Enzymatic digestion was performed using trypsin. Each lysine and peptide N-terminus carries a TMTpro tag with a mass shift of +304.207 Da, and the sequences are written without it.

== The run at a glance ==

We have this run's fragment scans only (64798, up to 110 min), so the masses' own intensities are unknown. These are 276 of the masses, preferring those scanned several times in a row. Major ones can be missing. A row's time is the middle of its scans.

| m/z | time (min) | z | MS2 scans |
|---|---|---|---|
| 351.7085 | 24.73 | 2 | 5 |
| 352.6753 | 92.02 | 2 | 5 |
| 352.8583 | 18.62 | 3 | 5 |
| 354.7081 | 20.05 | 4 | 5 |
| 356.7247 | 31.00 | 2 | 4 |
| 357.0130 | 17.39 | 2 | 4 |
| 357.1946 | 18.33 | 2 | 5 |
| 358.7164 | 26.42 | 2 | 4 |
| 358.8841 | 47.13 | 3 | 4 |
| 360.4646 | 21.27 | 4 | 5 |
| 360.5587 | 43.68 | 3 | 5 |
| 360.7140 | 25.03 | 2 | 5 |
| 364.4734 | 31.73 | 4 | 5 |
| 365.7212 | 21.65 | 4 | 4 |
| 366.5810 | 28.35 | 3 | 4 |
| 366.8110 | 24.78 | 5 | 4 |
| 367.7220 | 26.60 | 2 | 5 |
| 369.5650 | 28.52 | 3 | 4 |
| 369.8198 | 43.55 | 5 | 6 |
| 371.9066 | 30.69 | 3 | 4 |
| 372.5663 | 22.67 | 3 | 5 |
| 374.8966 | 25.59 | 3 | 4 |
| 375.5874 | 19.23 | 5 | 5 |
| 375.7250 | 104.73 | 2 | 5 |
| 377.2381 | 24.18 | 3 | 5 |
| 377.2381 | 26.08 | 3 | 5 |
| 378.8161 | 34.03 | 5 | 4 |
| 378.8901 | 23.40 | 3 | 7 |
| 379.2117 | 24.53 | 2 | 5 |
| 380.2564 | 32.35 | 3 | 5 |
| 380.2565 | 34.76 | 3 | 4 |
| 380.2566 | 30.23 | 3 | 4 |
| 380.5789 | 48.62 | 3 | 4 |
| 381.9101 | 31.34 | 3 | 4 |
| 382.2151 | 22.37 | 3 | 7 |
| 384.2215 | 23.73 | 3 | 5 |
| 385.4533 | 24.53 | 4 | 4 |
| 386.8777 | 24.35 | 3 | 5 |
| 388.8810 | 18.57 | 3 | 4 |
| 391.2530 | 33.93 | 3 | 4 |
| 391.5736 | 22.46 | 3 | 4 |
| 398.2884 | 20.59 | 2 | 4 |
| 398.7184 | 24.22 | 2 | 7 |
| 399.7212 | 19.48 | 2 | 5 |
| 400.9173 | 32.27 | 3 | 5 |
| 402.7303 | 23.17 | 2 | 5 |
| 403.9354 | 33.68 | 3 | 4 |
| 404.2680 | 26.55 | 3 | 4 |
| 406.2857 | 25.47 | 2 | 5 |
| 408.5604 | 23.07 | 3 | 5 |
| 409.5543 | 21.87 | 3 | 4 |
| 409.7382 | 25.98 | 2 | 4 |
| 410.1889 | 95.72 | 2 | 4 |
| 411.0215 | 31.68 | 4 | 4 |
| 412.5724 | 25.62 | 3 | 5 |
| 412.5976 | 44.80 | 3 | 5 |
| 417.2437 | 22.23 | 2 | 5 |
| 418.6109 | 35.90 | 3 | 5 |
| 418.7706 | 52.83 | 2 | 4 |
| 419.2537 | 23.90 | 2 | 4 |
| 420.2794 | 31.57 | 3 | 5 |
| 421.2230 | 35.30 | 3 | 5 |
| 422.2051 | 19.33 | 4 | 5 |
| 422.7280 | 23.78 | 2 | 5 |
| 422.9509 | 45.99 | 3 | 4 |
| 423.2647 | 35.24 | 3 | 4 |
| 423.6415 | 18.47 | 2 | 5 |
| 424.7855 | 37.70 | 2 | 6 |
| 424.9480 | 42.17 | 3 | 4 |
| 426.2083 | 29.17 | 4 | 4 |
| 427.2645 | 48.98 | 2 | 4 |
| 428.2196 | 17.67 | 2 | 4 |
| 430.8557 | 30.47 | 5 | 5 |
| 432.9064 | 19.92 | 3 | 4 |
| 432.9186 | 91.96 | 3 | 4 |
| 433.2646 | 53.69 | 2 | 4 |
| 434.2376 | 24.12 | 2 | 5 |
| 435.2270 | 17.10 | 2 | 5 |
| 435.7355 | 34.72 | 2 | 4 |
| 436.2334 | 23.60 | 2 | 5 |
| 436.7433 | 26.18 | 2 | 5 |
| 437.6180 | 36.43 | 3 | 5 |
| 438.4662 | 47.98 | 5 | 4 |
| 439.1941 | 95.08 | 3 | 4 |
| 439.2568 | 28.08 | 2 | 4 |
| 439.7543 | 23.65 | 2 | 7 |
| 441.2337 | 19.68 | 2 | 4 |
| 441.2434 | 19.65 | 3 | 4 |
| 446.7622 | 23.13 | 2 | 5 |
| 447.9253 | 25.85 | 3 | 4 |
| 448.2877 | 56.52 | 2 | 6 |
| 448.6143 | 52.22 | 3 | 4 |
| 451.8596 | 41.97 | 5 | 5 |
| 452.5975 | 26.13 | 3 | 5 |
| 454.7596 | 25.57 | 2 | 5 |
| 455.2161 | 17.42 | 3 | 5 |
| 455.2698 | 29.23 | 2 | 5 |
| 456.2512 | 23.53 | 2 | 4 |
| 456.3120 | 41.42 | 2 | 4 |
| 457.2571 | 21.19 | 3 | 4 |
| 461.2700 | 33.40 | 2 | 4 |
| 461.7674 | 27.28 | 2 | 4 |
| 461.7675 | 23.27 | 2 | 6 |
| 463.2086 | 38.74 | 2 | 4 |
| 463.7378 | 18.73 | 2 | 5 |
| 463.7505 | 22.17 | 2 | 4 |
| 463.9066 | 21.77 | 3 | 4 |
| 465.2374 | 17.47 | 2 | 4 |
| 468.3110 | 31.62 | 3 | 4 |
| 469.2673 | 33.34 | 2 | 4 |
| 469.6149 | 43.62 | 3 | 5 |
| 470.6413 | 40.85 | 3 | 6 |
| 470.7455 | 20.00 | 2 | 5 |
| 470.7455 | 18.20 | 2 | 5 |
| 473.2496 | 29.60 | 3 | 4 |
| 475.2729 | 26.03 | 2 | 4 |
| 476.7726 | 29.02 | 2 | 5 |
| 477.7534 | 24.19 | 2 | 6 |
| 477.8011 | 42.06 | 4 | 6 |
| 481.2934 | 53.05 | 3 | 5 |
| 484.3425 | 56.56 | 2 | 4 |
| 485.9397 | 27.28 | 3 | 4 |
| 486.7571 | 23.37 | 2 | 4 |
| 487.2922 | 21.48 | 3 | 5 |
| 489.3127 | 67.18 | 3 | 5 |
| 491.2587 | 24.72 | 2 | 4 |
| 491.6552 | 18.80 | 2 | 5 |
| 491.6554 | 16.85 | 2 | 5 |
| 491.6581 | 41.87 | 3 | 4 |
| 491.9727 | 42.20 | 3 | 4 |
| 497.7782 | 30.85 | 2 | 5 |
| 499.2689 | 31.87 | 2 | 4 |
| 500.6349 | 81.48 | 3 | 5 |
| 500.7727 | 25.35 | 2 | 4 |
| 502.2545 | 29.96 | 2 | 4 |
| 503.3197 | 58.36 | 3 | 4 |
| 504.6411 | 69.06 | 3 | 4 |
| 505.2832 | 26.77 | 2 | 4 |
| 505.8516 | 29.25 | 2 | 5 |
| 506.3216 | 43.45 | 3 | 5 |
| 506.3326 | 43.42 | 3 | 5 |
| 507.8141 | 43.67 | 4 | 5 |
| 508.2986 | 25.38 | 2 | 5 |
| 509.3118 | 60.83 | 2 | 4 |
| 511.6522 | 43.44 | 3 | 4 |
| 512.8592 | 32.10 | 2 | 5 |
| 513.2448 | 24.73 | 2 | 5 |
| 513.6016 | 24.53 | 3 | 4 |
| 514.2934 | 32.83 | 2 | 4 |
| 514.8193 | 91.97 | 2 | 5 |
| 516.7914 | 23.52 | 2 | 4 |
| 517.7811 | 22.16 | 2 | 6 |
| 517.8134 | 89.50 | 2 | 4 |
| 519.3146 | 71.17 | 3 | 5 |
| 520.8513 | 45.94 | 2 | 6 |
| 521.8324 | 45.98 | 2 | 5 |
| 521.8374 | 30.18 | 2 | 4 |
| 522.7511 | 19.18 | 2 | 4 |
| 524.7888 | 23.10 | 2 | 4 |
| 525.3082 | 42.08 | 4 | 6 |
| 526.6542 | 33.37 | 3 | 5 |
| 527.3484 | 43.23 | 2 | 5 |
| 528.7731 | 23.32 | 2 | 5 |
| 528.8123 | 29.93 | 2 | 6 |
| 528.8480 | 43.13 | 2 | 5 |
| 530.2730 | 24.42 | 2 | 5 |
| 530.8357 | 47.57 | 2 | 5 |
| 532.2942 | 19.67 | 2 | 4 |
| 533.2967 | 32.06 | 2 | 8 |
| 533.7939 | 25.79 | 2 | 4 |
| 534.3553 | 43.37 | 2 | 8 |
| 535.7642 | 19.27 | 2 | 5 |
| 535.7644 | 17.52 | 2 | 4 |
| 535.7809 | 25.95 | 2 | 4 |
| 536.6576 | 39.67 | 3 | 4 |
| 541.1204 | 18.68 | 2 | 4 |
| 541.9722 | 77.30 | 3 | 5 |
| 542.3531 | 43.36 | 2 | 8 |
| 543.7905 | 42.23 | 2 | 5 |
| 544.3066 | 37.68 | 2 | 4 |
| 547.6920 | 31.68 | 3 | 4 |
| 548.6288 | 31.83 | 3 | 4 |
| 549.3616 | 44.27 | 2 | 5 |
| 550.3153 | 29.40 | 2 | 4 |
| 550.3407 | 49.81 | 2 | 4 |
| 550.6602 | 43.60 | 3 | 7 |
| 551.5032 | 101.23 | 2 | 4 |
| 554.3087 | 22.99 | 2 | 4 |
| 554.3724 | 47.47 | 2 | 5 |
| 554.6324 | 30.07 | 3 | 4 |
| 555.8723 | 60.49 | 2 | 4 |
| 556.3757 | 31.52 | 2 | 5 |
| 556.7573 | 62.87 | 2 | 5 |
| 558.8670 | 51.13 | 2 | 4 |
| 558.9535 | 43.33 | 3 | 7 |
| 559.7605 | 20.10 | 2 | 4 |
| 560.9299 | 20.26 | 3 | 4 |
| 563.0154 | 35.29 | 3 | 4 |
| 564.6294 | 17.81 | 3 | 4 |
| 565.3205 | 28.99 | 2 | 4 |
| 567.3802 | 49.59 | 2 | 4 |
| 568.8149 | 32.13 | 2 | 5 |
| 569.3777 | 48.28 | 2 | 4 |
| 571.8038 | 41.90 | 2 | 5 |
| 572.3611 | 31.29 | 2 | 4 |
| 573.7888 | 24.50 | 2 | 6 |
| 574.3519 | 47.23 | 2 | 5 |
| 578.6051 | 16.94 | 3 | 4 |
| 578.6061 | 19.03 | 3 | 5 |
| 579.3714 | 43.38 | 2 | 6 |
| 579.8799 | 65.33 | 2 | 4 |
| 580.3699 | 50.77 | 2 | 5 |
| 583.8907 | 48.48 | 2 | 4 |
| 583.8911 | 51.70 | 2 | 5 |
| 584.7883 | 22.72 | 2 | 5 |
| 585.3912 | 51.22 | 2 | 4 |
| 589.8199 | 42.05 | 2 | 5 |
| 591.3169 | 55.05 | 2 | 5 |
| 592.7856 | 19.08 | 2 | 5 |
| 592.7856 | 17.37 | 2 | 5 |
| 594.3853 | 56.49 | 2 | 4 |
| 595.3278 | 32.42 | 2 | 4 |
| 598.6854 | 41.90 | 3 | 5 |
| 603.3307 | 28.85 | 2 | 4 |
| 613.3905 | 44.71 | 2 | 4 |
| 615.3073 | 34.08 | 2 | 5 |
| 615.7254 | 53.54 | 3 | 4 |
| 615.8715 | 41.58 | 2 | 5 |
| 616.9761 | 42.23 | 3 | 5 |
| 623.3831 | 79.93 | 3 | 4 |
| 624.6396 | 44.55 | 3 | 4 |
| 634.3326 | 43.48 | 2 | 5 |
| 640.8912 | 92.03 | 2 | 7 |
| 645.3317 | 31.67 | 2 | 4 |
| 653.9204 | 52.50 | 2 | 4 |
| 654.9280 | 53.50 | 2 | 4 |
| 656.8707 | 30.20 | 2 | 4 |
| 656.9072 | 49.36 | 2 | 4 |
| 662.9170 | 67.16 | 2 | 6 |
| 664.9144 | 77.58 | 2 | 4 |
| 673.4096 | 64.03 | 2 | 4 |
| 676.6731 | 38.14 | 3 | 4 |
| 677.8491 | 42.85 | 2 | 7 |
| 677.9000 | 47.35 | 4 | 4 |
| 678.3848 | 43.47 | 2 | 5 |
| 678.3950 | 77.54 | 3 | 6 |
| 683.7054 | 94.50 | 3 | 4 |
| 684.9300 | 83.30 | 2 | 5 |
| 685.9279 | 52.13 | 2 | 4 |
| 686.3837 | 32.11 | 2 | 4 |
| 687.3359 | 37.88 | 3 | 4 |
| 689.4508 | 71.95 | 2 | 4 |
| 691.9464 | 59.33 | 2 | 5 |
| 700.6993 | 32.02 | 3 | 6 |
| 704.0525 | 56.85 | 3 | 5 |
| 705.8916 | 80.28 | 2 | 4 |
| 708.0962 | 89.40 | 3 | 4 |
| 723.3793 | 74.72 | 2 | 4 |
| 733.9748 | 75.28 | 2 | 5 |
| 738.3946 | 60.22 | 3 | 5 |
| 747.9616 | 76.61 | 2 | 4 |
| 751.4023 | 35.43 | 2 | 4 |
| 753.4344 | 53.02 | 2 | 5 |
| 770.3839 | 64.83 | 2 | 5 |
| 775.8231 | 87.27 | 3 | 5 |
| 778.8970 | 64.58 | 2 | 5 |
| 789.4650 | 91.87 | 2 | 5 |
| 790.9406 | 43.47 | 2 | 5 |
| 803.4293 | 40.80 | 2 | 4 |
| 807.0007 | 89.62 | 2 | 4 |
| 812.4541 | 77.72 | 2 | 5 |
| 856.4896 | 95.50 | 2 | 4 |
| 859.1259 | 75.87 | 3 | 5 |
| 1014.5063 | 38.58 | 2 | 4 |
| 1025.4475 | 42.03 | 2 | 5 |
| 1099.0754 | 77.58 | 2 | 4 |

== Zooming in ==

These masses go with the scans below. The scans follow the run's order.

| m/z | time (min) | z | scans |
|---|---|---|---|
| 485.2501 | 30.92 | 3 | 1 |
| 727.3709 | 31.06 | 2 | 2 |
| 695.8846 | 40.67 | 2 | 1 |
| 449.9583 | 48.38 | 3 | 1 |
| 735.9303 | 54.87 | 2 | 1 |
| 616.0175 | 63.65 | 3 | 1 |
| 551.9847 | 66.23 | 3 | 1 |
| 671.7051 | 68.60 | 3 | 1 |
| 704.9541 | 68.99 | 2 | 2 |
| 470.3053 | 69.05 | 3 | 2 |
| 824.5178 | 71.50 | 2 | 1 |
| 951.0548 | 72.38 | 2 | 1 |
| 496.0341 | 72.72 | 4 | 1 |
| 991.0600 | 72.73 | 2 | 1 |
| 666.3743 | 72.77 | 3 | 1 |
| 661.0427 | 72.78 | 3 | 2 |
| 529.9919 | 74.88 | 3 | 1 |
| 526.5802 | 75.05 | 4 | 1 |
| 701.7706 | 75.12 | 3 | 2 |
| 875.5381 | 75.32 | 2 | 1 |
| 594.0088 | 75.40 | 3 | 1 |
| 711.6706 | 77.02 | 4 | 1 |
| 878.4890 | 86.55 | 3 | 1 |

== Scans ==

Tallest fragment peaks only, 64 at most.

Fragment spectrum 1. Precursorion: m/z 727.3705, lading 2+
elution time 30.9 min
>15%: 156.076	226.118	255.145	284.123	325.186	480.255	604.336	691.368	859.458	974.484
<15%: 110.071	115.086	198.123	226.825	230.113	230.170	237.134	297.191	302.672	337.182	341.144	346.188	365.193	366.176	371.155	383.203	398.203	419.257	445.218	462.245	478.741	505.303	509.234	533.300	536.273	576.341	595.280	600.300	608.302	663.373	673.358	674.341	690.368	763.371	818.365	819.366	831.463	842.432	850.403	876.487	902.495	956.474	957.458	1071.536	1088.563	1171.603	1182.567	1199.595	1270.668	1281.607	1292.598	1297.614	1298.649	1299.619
Fragment annotation: 156.076 = y1 +H | 255.145 = y2 +V | 383.203 = y3 +Q | 480.255 = y4 +P | 595.280 = y5 +D | 763.371 = y7 +PA | 850.403 = y8 +S | 419.257 = b1 +N | 533.300 = b2 +N | 604.336 = b3 +A | 691.368 = b4 +S | 859.458 = b6 +PA | 974.484 = b7 +D | 1071.536 = b8 +P | 1199.595 = b9 +Q | 237.134 = y2-H2O | 365.193 = y3-H2O | 366.176 = y3-NH3 | 462.245 = y4-H2O | 673.358 = b4-H2O | 674.341 = b4-NH3 | 842.432 = b6-NH3 | 956.474 = b7-H2O | 957.458 = b7-NH3 | 1182.567 = b9-NH3 | 505.303 = a2 | 576.341 = a3 | 663.373 = a4 | 831.463 = a6 | 1171.603 = a9 | 198.123 = int(PQ-CO) | 226.118 = int(PQ) | 284.123 = int(PAD) | 325.186 = int(PQV) | 341.144 = int(DPQ) | 371.155 = int(SPAD) | 509.234 = int(PADPQ) | 608.302 = int(PADPQV) | 110.071 = H immonium
Matches:
  NNASPADPQVH - 99%

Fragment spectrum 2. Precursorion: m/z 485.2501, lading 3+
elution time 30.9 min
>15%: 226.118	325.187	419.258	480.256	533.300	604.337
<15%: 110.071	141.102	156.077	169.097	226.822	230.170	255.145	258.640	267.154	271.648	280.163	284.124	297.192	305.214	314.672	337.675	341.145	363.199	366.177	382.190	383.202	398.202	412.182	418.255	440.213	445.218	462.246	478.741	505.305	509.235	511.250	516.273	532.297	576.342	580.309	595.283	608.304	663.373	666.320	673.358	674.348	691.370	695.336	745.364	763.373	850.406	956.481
The same neutral mass as scan 1, in a different charge state and at about the same time. Recurring here: scan 1's b4, y1, y2, y3, y4, y5, y7 and y8.
Fragment annotation: 156.077 = y1 +H | 255.145 = y2 +V | 383.202 = y3 +Q | 480.256 = y4 +P | 595.283 = y5 +D | 666.320 = y6 +A | 763.373 = y7 +P | 382.190 = y7++ | 850.406 = y8 +S | 419.258 = b1 +N | 533.300 = b2 +N | 604.337 = b3 +A | 691.370 = b4 +S | 366.177 = y3-NH3 | 462.246 = y4-H2O | 745.364 = y7-H2O | 516.273 = b2-NH3 | 673.358 = b4-H2O | 674.348 = b4-NH3 | 956.481 = b7-H2O | 505.305 = a2 | 576.342 = a3 | 663.373 = a4 | 141.102 = int(PA-CO) | 169.097 = int(PA) | 226.118 = int(PQ) | 284.124 = int(PAD) | 325.187 = int(PQV) | 341.145 = int(DPQ) | 412.182 = int(ADPQ) | 440.213 = int(DPQV) | 509.235 = int(PADPQ) | 608.304 = int(PADPQV) | 110.071 = H immonium | 305.214 = cleaved tag
Matches:
  NNASPADPQVH - 99%

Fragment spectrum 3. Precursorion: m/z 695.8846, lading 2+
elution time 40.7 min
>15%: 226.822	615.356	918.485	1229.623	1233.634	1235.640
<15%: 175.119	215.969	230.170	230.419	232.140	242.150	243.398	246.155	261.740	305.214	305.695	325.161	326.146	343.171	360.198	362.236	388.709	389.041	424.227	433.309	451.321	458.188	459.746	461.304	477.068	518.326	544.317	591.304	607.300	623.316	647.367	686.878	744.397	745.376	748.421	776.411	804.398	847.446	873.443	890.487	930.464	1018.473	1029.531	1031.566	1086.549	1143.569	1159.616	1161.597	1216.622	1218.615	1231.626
Fragment annotation: 175.119 = y1 +R | 232.140 = y2 +G | 360.198 = y3 +Q | 544.317 = y5 +AI | 615.356 = y6 +A | 744.397 = y7 +E | 873.443 = y8 +E | 930.464 = y9 +G | 1029.531 = y10 +V | 362.236 = b1 +G | 461.304 = b2 +V | 518.326 = b3 +G | 647.367 = b4 +E | 776.411 = b5 +E | 847.446 = b6 +A | 918.485 = b7 +A | 1031.566 = b8 +I | 1159.616 = b9 +Q | 343.171 = y3-NH3 | 433.309 = a2 | 890.487 = a7 | 686.878 = p-H2O++ | 305.214 = cleaved tag
Matches:
  GVGEEAAIQGR - 99%

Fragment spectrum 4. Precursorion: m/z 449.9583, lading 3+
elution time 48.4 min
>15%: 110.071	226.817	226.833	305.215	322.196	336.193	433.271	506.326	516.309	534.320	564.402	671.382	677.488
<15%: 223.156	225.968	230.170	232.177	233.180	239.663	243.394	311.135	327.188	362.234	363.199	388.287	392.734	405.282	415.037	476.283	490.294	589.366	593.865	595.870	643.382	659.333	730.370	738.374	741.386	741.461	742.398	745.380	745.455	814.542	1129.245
Fragment annotation: 564.402 = y2 +LK | 677.488 = y3 +L | 814.542 = y4 +H | 362.234 = b1 +G | 433.271 = b2 +A | 534.320 = b3 +T | 671.382 = b4 +H | 336.193 = b4++ | 392.734 = b5++ +L | 516.309 = b3-H2O | 327.188 = b4-H2O++ | 405.282 = a2 | 506.326 = a3 | 643.382 = a4 | 110.071 = H immonium | 305.215 = cleaved tag
Matches:
  GATHLLK - 99%

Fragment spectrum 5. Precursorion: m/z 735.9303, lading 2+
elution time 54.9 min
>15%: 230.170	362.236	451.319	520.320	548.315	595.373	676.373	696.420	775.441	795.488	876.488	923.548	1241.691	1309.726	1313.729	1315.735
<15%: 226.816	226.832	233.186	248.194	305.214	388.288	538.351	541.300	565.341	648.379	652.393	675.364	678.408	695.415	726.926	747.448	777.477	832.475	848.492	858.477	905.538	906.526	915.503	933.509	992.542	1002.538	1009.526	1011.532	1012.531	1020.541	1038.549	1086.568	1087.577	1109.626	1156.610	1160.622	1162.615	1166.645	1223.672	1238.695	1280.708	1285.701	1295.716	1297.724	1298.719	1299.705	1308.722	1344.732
Fragment annotation: 451.319 = y1 +K | 538.351 = y2 +S | 595.373 = y3 +G | 696.420 = y4 +T | 795.488 = y5 +V | 923.548 = y6 +Q | 1109.626 = y7 +W | 362.236 = b1 +G | 548.315 = b2 +W | 676.373 = b3 +Q | 775.441 = b4 +V | 876.488 = b5 +T | 933.509 = b6 +G | 1020.541 = b7 +S | 678.408 = y4-H2O | 777.477 = y5-H2O | 905.538 = y6-H2O | 906.526 = y6-NH3 | 858.477 = b5-H2O | 915.503 = b6-H2O | 1002.538 = b7-H2O | 520.320 = a2 | 648.379 = a3 | 747.448 = a4 | 848.492 = a5 | 992.542 = a7 | 726.926 = p-H2O++ | 305.214 = cleaved tag
Matches:
  GWQVTGSK - 99%

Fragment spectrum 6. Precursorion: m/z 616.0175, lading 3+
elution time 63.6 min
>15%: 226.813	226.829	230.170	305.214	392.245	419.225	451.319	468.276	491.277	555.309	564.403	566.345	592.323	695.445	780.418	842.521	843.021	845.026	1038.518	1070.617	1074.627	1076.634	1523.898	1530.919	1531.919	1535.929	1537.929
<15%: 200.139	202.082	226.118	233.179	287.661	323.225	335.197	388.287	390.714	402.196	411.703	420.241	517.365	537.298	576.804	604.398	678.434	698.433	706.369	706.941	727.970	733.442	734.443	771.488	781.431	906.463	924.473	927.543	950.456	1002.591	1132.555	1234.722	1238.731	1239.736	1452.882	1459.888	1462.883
Fragment annotation: 451.319 = y1 +K | 564.403 = y2 +I | 695.445 = y3 +M | 468.276 = b1 +Y | 555.309 = b2 +S | 780.418 = b4 +PQ | 924.473 = b6 +GS | 1038.518 = b7 +N | 537.298 = b2-H2O | 906.463 = b6-H2O | 305.214 = cleaved tag
Matches:
  YSPQGSNIMIK - 99%

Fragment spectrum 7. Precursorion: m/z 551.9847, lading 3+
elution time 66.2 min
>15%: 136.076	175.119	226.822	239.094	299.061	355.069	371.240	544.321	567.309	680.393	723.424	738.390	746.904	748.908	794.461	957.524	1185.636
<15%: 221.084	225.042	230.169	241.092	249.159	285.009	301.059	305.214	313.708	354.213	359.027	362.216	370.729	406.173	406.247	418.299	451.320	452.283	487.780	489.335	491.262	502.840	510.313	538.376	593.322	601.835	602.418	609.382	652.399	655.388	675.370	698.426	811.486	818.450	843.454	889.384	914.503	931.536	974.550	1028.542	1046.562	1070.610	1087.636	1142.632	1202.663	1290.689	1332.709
Fragment annotation: 175.119 = y1 +R | 371.240 = y3 +PV | 313.708 = y5++ +VR | 370.729 = y6++ +N | 811.486 = y7 +A | 406.247 = y7++ | 974.550 = y8 +Y | 487.780 = y8++ | 1087.636 = y9 +L | 544.321 = y9++ | 1202.663 = y10 +D | 601.835 = y10++ | 452.283 = b1 +F | 567.309 = b2 +D | 680.393 = b3 +L | 843.454 = b4 +Y | 1028.542 = b6 +AN | 354.213 = y3-NH3 | 510.313 = y4-NH3 | 609.382 = y5-NH3 | 723.424 = y6-NH3 | 362.216 = y6-NH3++ | 794.461 = y7-NH3 | 957.524 = y8-NH3 | 1070.610 = y9-NH3 | 1185.636 = y10-NH3 | 593.322 = y10-NH3++ | 652.399 = a3 | 136.076 = Y immonium | 305.214 = cleaved tag
Matches:
  FDLYANVRPVR - 99%

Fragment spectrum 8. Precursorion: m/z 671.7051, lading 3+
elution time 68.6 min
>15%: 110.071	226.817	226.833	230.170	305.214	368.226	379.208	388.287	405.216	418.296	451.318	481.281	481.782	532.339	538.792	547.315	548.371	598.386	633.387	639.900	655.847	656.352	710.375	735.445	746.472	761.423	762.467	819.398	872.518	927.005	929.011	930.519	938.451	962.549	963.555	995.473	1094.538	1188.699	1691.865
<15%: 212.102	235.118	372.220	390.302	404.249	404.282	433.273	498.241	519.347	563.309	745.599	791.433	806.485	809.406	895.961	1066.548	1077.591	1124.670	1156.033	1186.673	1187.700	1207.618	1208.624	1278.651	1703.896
Fragment annotation: 451.318 = y1 +K | 598.386 = y2 +F | 735.445 = y3 +H | 368.226 = y3++ | 806.485 = y4 +A | 809.406 = b4 | 938.451 = b5 +E | 995.473 = b6 +G | 1094.538 = b7 +V | 1207.618 = b8 +I | 1278.651 = b9 +A | 1066.548 = a7 | 110.071 = H immonium | 305.214 = cleaved tag | 1208.624 = b8 isotope
Matches:
  W[Dioxidation]TQGEGVIAHFK - 85%

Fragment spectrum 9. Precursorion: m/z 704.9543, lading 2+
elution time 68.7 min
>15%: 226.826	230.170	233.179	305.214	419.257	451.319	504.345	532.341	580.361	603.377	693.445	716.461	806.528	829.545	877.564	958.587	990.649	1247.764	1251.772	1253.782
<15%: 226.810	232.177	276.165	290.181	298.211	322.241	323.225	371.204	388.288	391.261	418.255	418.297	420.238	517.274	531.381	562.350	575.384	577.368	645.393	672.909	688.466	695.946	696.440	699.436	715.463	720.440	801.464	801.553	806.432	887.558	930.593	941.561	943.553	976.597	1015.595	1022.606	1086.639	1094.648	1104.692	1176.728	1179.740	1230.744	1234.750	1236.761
Fragment annotation: 451.319 = y1 +K | 580.361 = y2 +E | 693.445 = y3 +I | 806.528 = y4 +L | 877.564 = y5 +A | 990.649 = y6 +L | 419.257 = b1 +N | 532.341 = b2 +L | 603.377 = b3 +A | 716.461 = b4 +L | 829.545 = b5 +I | 958.587 = b6 +E | 562.350 = y2-H2O | 699.436 = b4-NH3 | 941.561 = b6-NH3 | 391.261 = a1 | 504.345 = a2 | 575.384 = a3 | 688.466 = a4 | 801.553 = a5 | 930.593 = a6 | 695.946 = p-H2O++ | 696.440 = p-NH3++ | 298.211 = int(LAL) | 305.214 = cleaved tag
Matches:
  NLALIEK - 98%

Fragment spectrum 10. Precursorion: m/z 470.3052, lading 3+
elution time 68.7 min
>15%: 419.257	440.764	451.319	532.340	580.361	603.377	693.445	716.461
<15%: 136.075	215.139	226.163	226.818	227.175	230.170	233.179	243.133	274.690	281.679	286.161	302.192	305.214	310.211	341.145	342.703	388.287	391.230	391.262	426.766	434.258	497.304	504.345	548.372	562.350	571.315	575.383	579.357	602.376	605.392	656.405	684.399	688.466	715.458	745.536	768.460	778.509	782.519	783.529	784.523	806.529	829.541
The same neutral mass as scan 9, in a different charge state and at about the same time. The peaks in common include scan 9's b2, b3, b4, b5, y1, y2, y3 and y4.
Fragment annotation: 451.319 = y1 +K | 226.163 = y1++ | 580.361 = y2 +E | 693.445 = y3 +I | 806.529 = y4 +L | 419.257 = b1 +N | 532.340 = b2 +L | 603.377 = b3 +A | 716.461 = b4 +L | 829.541 = b5 +I | 562.350 = y2-H2O | 281.679 = y2-H2O++ | 391.262 = a1 | 504.345 = a2 | 575.383 = a3 | 688.466 = a4 | 215.139 = int(IE-CO) | 227.175 = int(LI) | 243.133 = int(IE) | 305.214 = cleaved tag
Matches:
  NLALIEK - 98%

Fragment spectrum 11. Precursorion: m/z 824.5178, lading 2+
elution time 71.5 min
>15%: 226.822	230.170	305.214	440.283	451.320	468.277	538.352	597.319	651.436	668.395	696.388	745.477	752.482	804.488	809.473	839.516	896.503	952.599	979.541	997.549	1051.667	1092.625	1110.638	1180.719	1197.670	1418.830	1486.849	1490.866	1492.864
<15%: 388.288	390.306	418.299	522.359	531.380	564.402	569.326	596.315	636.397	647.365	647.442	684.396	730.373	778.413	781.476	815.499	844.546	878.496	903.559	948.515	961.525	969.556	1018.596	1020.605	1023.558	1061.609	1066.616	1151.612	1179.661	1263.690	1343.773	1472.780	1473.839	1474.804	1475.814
Fragment annotation: 451.320 = y1 +K | 522.359 = y2 +A | 636.397 = y3 +N | 804.488 = y5 +PA | 903.559 = y6 +V | 418.299 = b1 +I | 531.380 = b2 +L | 745.477 = b4 +VD | 844.546 = b5 +V | 390.306 = a1 | 305.214 = cleaved tag
Matches:
  ILVDVPANAK - 90%

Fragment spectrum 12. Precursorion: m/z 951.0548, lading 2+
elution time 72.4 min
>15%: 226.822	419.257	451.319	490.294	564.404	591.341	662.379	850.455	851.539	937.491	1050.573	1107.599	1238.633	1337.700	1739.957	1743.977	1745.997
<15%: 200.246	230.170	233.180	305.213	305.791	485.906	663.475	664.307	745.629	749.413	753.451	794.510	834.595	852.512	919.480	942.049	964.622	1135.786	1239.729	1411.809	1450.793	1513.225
Fragment annotation: 451.319 = y1 +K | 564.404 = y2 +L | 663.475 = y3 +V | 794.510 = y4 +M | 851.539 = y5 +G | 964.622 = y6 +L | 1239.729 = y9 +STS | 1411.809 = y11 +TA | 419.257 = b1 +N | 490.294 = b2 +A | 591.341 = b3 +T | 662.379 = b4 +A | 749.413 = b5 +S | 850.455 = b6 +T | 937.491 = b7 +S | 1050.573 = b8 +L | 1107.599 = b9 +G | 1238.633 = b10 +M | 1337.700 = b11 +V | 1450.793 = b12 +L | 919.480 = b7-H2O | 942.049 = p-H2O++ | 305.213 = cleaved tag
Matches:
  NATASTSLGMVLK - 99%

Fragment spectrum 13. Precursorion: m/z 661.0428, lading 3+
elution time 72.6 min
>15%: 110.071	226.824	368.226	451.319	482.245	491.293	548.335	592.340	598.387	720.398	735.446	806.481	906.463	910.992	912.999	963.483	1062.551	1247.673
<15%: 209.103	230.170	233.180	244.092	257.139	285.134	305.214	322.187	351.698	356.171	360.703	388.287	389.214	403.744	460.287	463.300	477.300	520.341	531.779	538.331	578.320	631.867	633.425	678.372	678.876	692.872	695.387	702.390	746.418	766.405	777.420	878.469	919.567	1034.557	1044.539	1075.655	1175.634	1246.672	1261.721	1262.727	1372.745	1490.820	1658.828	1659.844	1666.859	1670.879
Relative to scan 8, the neutral mass is about 31.99 Da lighter. Recurring here: that scan's y1, y2, y3, y3++ and y4. Shifted by that mass: scan 8's b4 to 777.420, b5 to 906.463, b6 to 963.483, b7 to 1062.551, b8 to 1175.634.
Fragment annotation: 451.319 = y1 +K | 598.387 = y2 +F | 735.446 = y3 +H | 368.226 = y3++ | 806.481 = y4 +A | 403.744 = y4++ | 919.567 = y5 +I | 460.287 = y5++ | 1075.655 = y7 +GV | 538.331 = y7++ | 1261.721 = y9 +GE | 695.387 = y10++ +Q | 1490.820 = y11 +T | 491.293 = b1 +W | 592.340 = b2 +T | 720.398 = b3 +Q | 777.420 = b4 +G | 906.463 = b5 +E | 963.483 = b6 +G | 1062.551 = b7 +V | 1175.634 = b8 +I | 1246.672 = b9 +A | 1372.745 = y10-NH3 | 702.390 = b3-H2O | 1044.539 = b7-H2O | 463.300 = a1 | 878.469 = a5 | 1034.557 = a7 | 209.103 = int(AH) | 244.092 = int(GEG) | 257.139 = int(HF-CO) | 285.134 = int(HF) | 322.187 = int(IAH) | 356.171 = int(AHF) | 110.071 = H immonium | 305.214 = cleaved tag | 1247.673 = b9 isotope | 1262.727 = y9 isotope
Matches:
  WTQGEGVIAHFK - 99%

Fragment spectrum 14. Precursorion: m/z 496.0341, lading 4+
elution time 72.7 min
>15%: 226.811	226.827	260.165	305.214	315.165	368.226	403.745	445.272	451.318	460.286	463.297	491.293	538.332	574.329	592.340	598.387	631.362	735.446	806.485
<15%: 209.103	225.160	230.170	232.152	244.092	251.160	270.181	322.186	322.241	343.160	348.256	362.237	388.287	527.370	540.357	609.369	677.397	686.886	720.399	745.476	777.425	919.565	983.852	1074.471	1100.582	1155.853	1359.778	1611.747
Same neutral mass as scan 13, in a different charge state and at about the same time. Shared peaks include that scan's y2, y3, y3++, y4, y4++, y5, y5++ and y7++.
Fragment annotation: 451.318 = y1 +K | 598.387 = y2 +F | 735.446 = y3 +H | 368.226 = y3++ | 806.485 = y4 +A | 403.745 = y4++ | 919.565 = y5 +I | 460.286 = y5++ | 538.332 = y7++ +GV | 631.362 = y9++ +GE | 491.293 = b1 +W | 592.340 = b2 +T | 720.399 = b3 +Q | 777.425 = b4 +G | 686.886 = y10-NH3++ | 574.329 = b2-H2O | 463.297 = a1 | 209.103 = int(AH) | 244.092 = int(GEG) | 270.181 = int(GVI) | 322.186 = int(IAH) | 343.160 = int(GEGV) | 305.214 = cleaved tag
Matches:
  WTQGEGVIAHFK - 99%

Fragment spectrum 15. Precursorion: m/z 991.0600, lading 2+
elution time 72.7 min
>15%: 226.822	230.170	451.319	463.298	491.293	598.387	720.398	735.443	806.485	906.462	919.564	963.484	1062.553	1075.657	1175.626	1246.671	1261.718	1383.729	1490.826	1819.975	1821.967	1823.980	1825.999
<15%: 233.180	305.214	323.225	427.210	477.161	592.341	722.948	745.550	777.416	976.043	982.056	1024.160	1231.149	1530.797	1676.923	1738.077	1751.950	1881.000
Same neutral mass as scan 13, in a different charge state and at about the same time. The peaks in common include scan 13's y1, y2, y3, y4, y5, y7, y9 and y11.
Fragment annotation: 451.319 = y1 +K | 598.387 = y2 +F | 735.443 = y3 +H | 806.485 = y4 +A | 919.564 = y5 +I | 1075.657 = y7 +GV | 1261.718 = y9 +GE | 1490.826 = y11 +TQ | 491.293 = b1 +W | 592.341 = b2 +T | 720.398 = b3 +Q | 777.416 = b4 +G | 906.462 = b5 +E | 963.484 = b6 +G | 1062.553 = b7 +V | 1175.626 = b8 +I | 1246.671 = b9 +A | 1383.729 = b10 +H | 1530.797 = b11 +F | 463.298 = a1 | 982.056 = p-H2O++ | 305.214 = cleaved tag
Matches:
  WTQGEGVIAHFK - 99%

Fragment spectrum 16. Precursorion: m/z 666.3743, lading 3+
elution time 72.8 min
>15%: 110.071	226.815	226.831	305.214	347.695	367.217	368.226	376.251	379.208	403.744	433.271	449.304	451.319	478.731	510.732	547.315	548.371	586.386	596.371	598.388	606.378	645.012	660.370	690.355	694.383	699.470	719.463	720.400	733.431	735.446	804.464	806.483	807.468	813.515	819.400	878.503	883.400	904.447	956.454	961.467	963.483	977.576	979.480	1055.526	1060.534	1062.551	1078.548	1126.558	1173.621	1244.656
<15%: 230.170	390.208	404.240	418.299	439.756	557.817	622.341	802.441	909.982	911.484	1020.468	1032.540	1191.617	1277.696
Fragment annotation: nothing assigned
Matches: no peptide assigned

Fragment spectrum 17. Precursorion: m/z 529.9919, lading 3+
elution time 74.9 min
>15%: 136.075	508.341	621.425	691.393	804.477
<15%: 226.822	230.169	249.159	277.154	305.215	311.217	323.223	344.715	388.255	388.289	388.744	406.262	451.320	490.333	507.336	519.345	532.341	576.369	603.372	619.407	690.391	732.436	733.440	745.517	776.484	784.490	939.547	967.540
Fragment annotation: 451.320 = y1 +K | 508.341 = y2 +G | 621.425 = y3 +L | 311.217 = y3++ | 784.490 = y4 +Y | 406.262 = b1 +T | 519.345 = b2 +L | 576.369 = b3 +G | 691.393 = b4 +D | 804.477 = b5 +I | 967.540 = b6 +Y | 490.333 = y2-H2O | 776.484 = a5 | 939.547 = a6 | 249.159 = int(IY-CO) | 277.154 = int(IY) | 136.075 = Y immonium | 305.215 = cleaved tag
Matches:
  TLGDIYLGK - 99%

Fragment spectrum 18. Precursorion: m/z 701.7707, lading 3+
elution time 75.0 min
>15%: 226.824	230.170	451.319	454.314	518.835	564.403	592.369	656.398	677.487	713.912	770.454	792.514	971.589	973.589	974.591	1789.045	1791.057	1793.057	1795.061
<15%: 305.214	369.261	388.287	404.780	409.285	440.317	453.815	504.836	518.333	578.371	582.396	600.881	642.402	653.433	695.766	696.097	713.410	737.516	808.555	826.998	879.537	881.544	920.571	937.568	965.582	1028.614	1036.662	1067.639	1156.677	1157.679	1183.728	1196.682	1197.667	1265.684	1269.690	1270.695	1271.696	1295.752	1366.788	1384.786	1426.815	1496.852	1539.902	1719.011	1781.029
Fragment annotation: 451.319 = y1 +K | 564.403 = y2 +L | 677.487 = y3 +I | 792.514 = y4 +D | 920.571 = y5 +Q | 1067.639 = y6 +F | 1196.682 = y7 +E | 1295.752 = y8 +V | 1366.788 = y9 +A | 737.516 = b1 +K | 369.261 = b1++ | 808.555 = b2 +A | 404.780 = b2++ | 454.314 = b3++ +V | 1036.662 = b4 +E | 518.835 = b4++ | 1183.728 = b5 +F | 592.369 = b5++ | 656.398 = b6++ +Q | 1426.815 = b7 +D | 713.912 = b7++ | 1539.902 = b8 +I | 770.454 = b8++ | 826.998 = b9++ +L | 695.766 = p-H2O+++ | 696.097 = p-NH3+++ | 305.214 = cleaved tag
Matches:
  KAVEFQDILK - 99%

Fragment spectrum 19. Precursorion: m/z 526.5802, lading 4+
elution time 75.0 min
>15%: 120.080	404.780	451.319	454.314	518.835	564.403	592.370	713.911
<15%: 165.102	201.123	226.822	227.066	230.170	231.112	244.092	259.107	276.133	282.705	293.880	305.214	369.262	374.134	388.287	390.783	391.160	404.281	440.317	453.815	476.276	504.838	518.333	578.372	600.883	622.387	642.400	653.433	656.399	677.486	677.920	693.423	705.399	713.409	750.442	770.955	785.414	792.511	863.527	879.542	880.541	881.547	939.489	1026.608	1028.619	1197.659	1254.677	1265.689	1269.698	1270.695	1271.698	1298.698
The same neutral mass as scan 18, at another charge and at about the same time. Shared peaks include that scan's b4++, b5++, b6++, b7++, y1, y2, y3 and y4.
Fragment annotation: 451.319 = y1 +K | 564.403 = y2 +L | 282.705 = y2++ | 677.486 = y3 +I | 792.511 = y4 +D | 369.262 = b1++ +K | 404.780 = b2++ +A | 454.314 = b3++ +V | 518.835 = b4++ +E | 592.370 = b5++ +F | 656.399 = b6++ +Q | 713.911 = b7++ +D | 705.399 = b7-NH3++ | 244.092 = int(QD) | 276.133 = int(FQ) | 391.160 = int(FQD) | 120.080 = F immonium | 305.214 = cleaved tag
Matches:
  KAVEFQDILK - 99%

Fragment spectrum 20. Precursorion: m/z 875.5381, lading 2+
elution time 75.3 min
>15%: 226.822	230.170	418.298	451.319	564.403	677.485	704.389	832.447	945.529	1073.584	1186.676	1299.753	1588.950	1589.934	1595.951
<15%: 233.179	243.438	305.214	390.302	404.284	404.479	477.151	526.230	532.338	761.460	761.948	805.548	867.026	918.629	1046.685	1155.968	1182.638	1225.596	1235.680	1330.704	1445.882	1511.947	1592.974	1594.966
Fragment annotation: 451.319 = y1 +K | 564.403 = y2 +L | 677.485 = y3 +I | 805.548 = y4 +Q | 918.629 = y5 +L | 1046.685 = y6 +Q | 418.298 = b1 +L | 532.338 = b2 +N | 704.389 = b4 +GD | 832.447 = b5 +Q | 945.529 = b6 +L | 1073.584 = b7 +Q | 1186.676 = b8 +I | 1299.753 = b9 +L | 390.302 = a1 | 867.026 = p-NH3++ | 305.214 = cleaved tag
Matches:
  LNGDQLQILK - 99%

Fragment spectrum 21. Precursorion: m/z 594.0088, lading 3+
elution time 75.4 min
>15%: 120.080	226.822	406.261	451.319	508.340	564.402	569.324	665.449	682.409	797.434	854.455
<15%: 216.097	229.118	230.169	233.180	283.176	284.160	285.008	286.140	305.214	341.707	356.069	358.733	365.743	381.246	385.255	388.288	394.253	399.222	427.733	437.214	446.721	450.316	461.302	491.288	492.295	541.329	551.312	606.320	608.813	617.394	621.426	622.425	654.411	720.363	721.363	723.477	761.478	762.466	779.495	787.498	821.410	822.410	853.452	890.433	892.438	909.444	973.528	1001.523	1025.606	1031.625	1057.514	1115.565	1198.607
Fragment annotation: 451.319 = y1 +K | 564.402 = y2 +I | 665.449 = y3 +T | 779.495 = y4 +N | 492.295 = y6++ +GF | 406.261 = b1 +T | 569.324 = b2 +Y | 682.409 = b3 +L | 797.434 = b4 +D | 854.455 = b5 +G | 1001.523 = b6 +F | 1115.565 = b7 +N | 761.478 = y4-H2O | 762.466 = y4-NH3 | 381.246 = y4-H2O++ | 551.312 = b2-H2O | 1198.607 = b8-H2O | 541.329 = a2 | 654.411 = a3 | 973.528 = a6 | 216.097 = int(NT) | 229.118 = int(LD) | 286.140 = int(LDG) | 120.080 = F immonium | 305.214 = cleaved tag
Matches:
  TYLDGFNTIK - 99%

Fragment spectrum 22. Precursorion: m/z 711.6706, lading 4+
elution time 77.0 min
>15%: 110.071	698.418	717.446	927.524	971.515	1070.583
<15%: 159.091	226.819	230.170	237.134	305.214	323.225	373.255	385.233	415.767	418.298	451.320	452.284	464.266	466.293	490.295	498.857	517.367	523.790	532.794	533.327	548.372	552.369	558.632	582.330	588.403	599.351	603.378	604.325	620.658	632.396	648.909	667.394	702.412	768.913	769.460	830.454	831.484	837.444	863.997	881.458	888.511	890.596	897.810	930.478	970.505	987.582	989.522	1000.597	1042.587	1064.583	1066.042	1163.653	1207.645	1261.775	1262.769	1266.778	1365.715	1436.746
Fragment annotation: 451.320 = y1 +K | 498.857 = y3++ +KL | 648.909 = y6++ +NAD | 863.997 = y10++ | 418.298 = b1 +L | 517.367 = b2 +V | 588.403 = b3 +A | 717.446 = b4 +E | 1000.597 = b7-H2O | 305.214 = cleaved tag
Matches:
  LVAEITSVSSQQNADKLK - 90%
Likely interfering peptide: FFVASDVHPQTLDVVR [z=3] - 373.255 = y3 | 599.351 = b2 | 698.418 = b3 | 702.412 = y6 | 769.460 = b4 | 927.524 = y8 | 971.515 = b6 | 1064.583 = y9 | 1070.583 = b7 | 1163.653 = y10 | 1207.645 = b8 | 1365.715 = y12 | 1436.746 = y13

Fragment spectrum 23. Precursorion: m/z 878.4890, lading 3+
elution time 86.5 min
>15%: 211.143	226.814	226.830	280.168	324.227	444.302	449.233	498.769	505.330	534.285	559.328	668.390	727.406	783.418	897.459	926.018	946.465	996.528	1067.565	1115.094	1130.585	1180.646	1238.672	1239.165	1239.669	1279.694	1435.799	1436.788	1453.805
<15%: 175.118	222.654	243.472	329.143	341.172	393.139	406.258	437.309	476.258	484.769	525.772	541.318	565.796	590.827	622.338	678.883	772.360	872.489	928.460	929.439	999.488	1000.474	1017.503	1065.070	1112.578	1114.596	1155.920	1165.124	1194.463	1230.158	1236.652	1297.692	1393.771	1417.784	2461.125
Fragment annotation: 175.118 = y1 +R | 444.302 = y3 +IR | 222.654 = y3++ | 559.328 = y4 +D | 280.168 = y4++ | 946.465 = y9 | 1017.503 = y10 +A | 1130.585 = y11 +I | 565.796 = y11++ | 622.338 = y12++ +I | 678.883 = y13++ +L | 1453.805 = y14 +P | 727.406 = y14++ | 926.018 = y18++ | 1065.070 = y20++ +YD | 1114.596 = y21++ +V | 406.258 = b1 +T | 505.330 = b2 +V | 668.390 = b3 +Y | 783.418 = b4 +D | 897.459 = b5 +N | 996.528 = b6 +V | 1067.565 = b7 +A | 1180.646 = b8 +I | 541.318 = y4-H2O | 928.460 = y9-H2O | 929.439 = y9-NH3 | 999.488 = y10-H2O | 1000.474 = y10-NH3 | 1112.578 = y11-H2O | 1435.799 = y14-H2O | 1436.788 = y14-NH3 | 872.489 = p-H2O+++ | 211.143 = int(IP) | 324.227 = int(IPL) | 329.143 = int(DNV) | 393.139 = int(YDN) | 437.309 = int(IPLI) | 1115.094 = y21++ isotope
Matches:
  TVYDNVAIPLIIAGASGDDIRR - 99%

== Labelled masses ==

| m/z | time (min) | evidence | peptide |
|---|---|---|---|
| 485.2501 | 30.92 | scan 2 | NNASPADPQVH |
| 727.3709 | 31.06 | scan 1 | NNASPADPQVH |
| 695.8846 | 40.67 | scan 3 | GVGEEAAIQGR |
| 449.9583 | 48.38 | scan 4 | GATHLLK |
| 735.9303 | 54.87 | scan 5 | GWQVTGSK |
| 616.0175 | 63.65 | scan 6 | YSPQGSNIMIK |
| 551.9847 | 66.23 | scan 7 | FDLYANVRPVR |
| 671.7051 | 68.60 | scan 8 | W[Dioxidation]TQGEGVIAHFK |
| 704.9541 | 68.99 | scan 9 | NLALIEK |
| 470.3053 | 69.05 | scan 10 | NLALIEK |
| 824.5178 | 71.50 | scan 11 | ILVDVPANAK |
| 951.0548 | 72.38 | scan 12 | NATASTSLGMVLK |
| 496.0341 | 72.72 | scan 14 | WTQGEGVIAHFK |
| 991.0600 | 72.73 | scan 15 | WTQGEGVIAHFK |
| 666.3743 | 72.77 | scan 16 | not assigned |
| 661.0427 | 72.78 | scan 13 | WTQGEGVIAHFK |
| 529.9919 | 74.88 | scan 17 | TLGDIYLGK |
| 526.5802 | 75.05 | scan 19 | KAVEFQDILK |
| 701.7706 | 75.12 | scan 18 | KAVEFQDILK |
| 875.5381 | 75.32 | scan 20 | LNGDQLQILK |
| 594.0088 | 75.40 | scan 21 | TYLDGFNTIK |
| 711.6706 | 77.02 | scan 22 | LVAEITSVSSQQNADKLK |
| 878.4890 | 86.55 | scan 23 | TVYDNVAIPLIIAGASGDDIRR |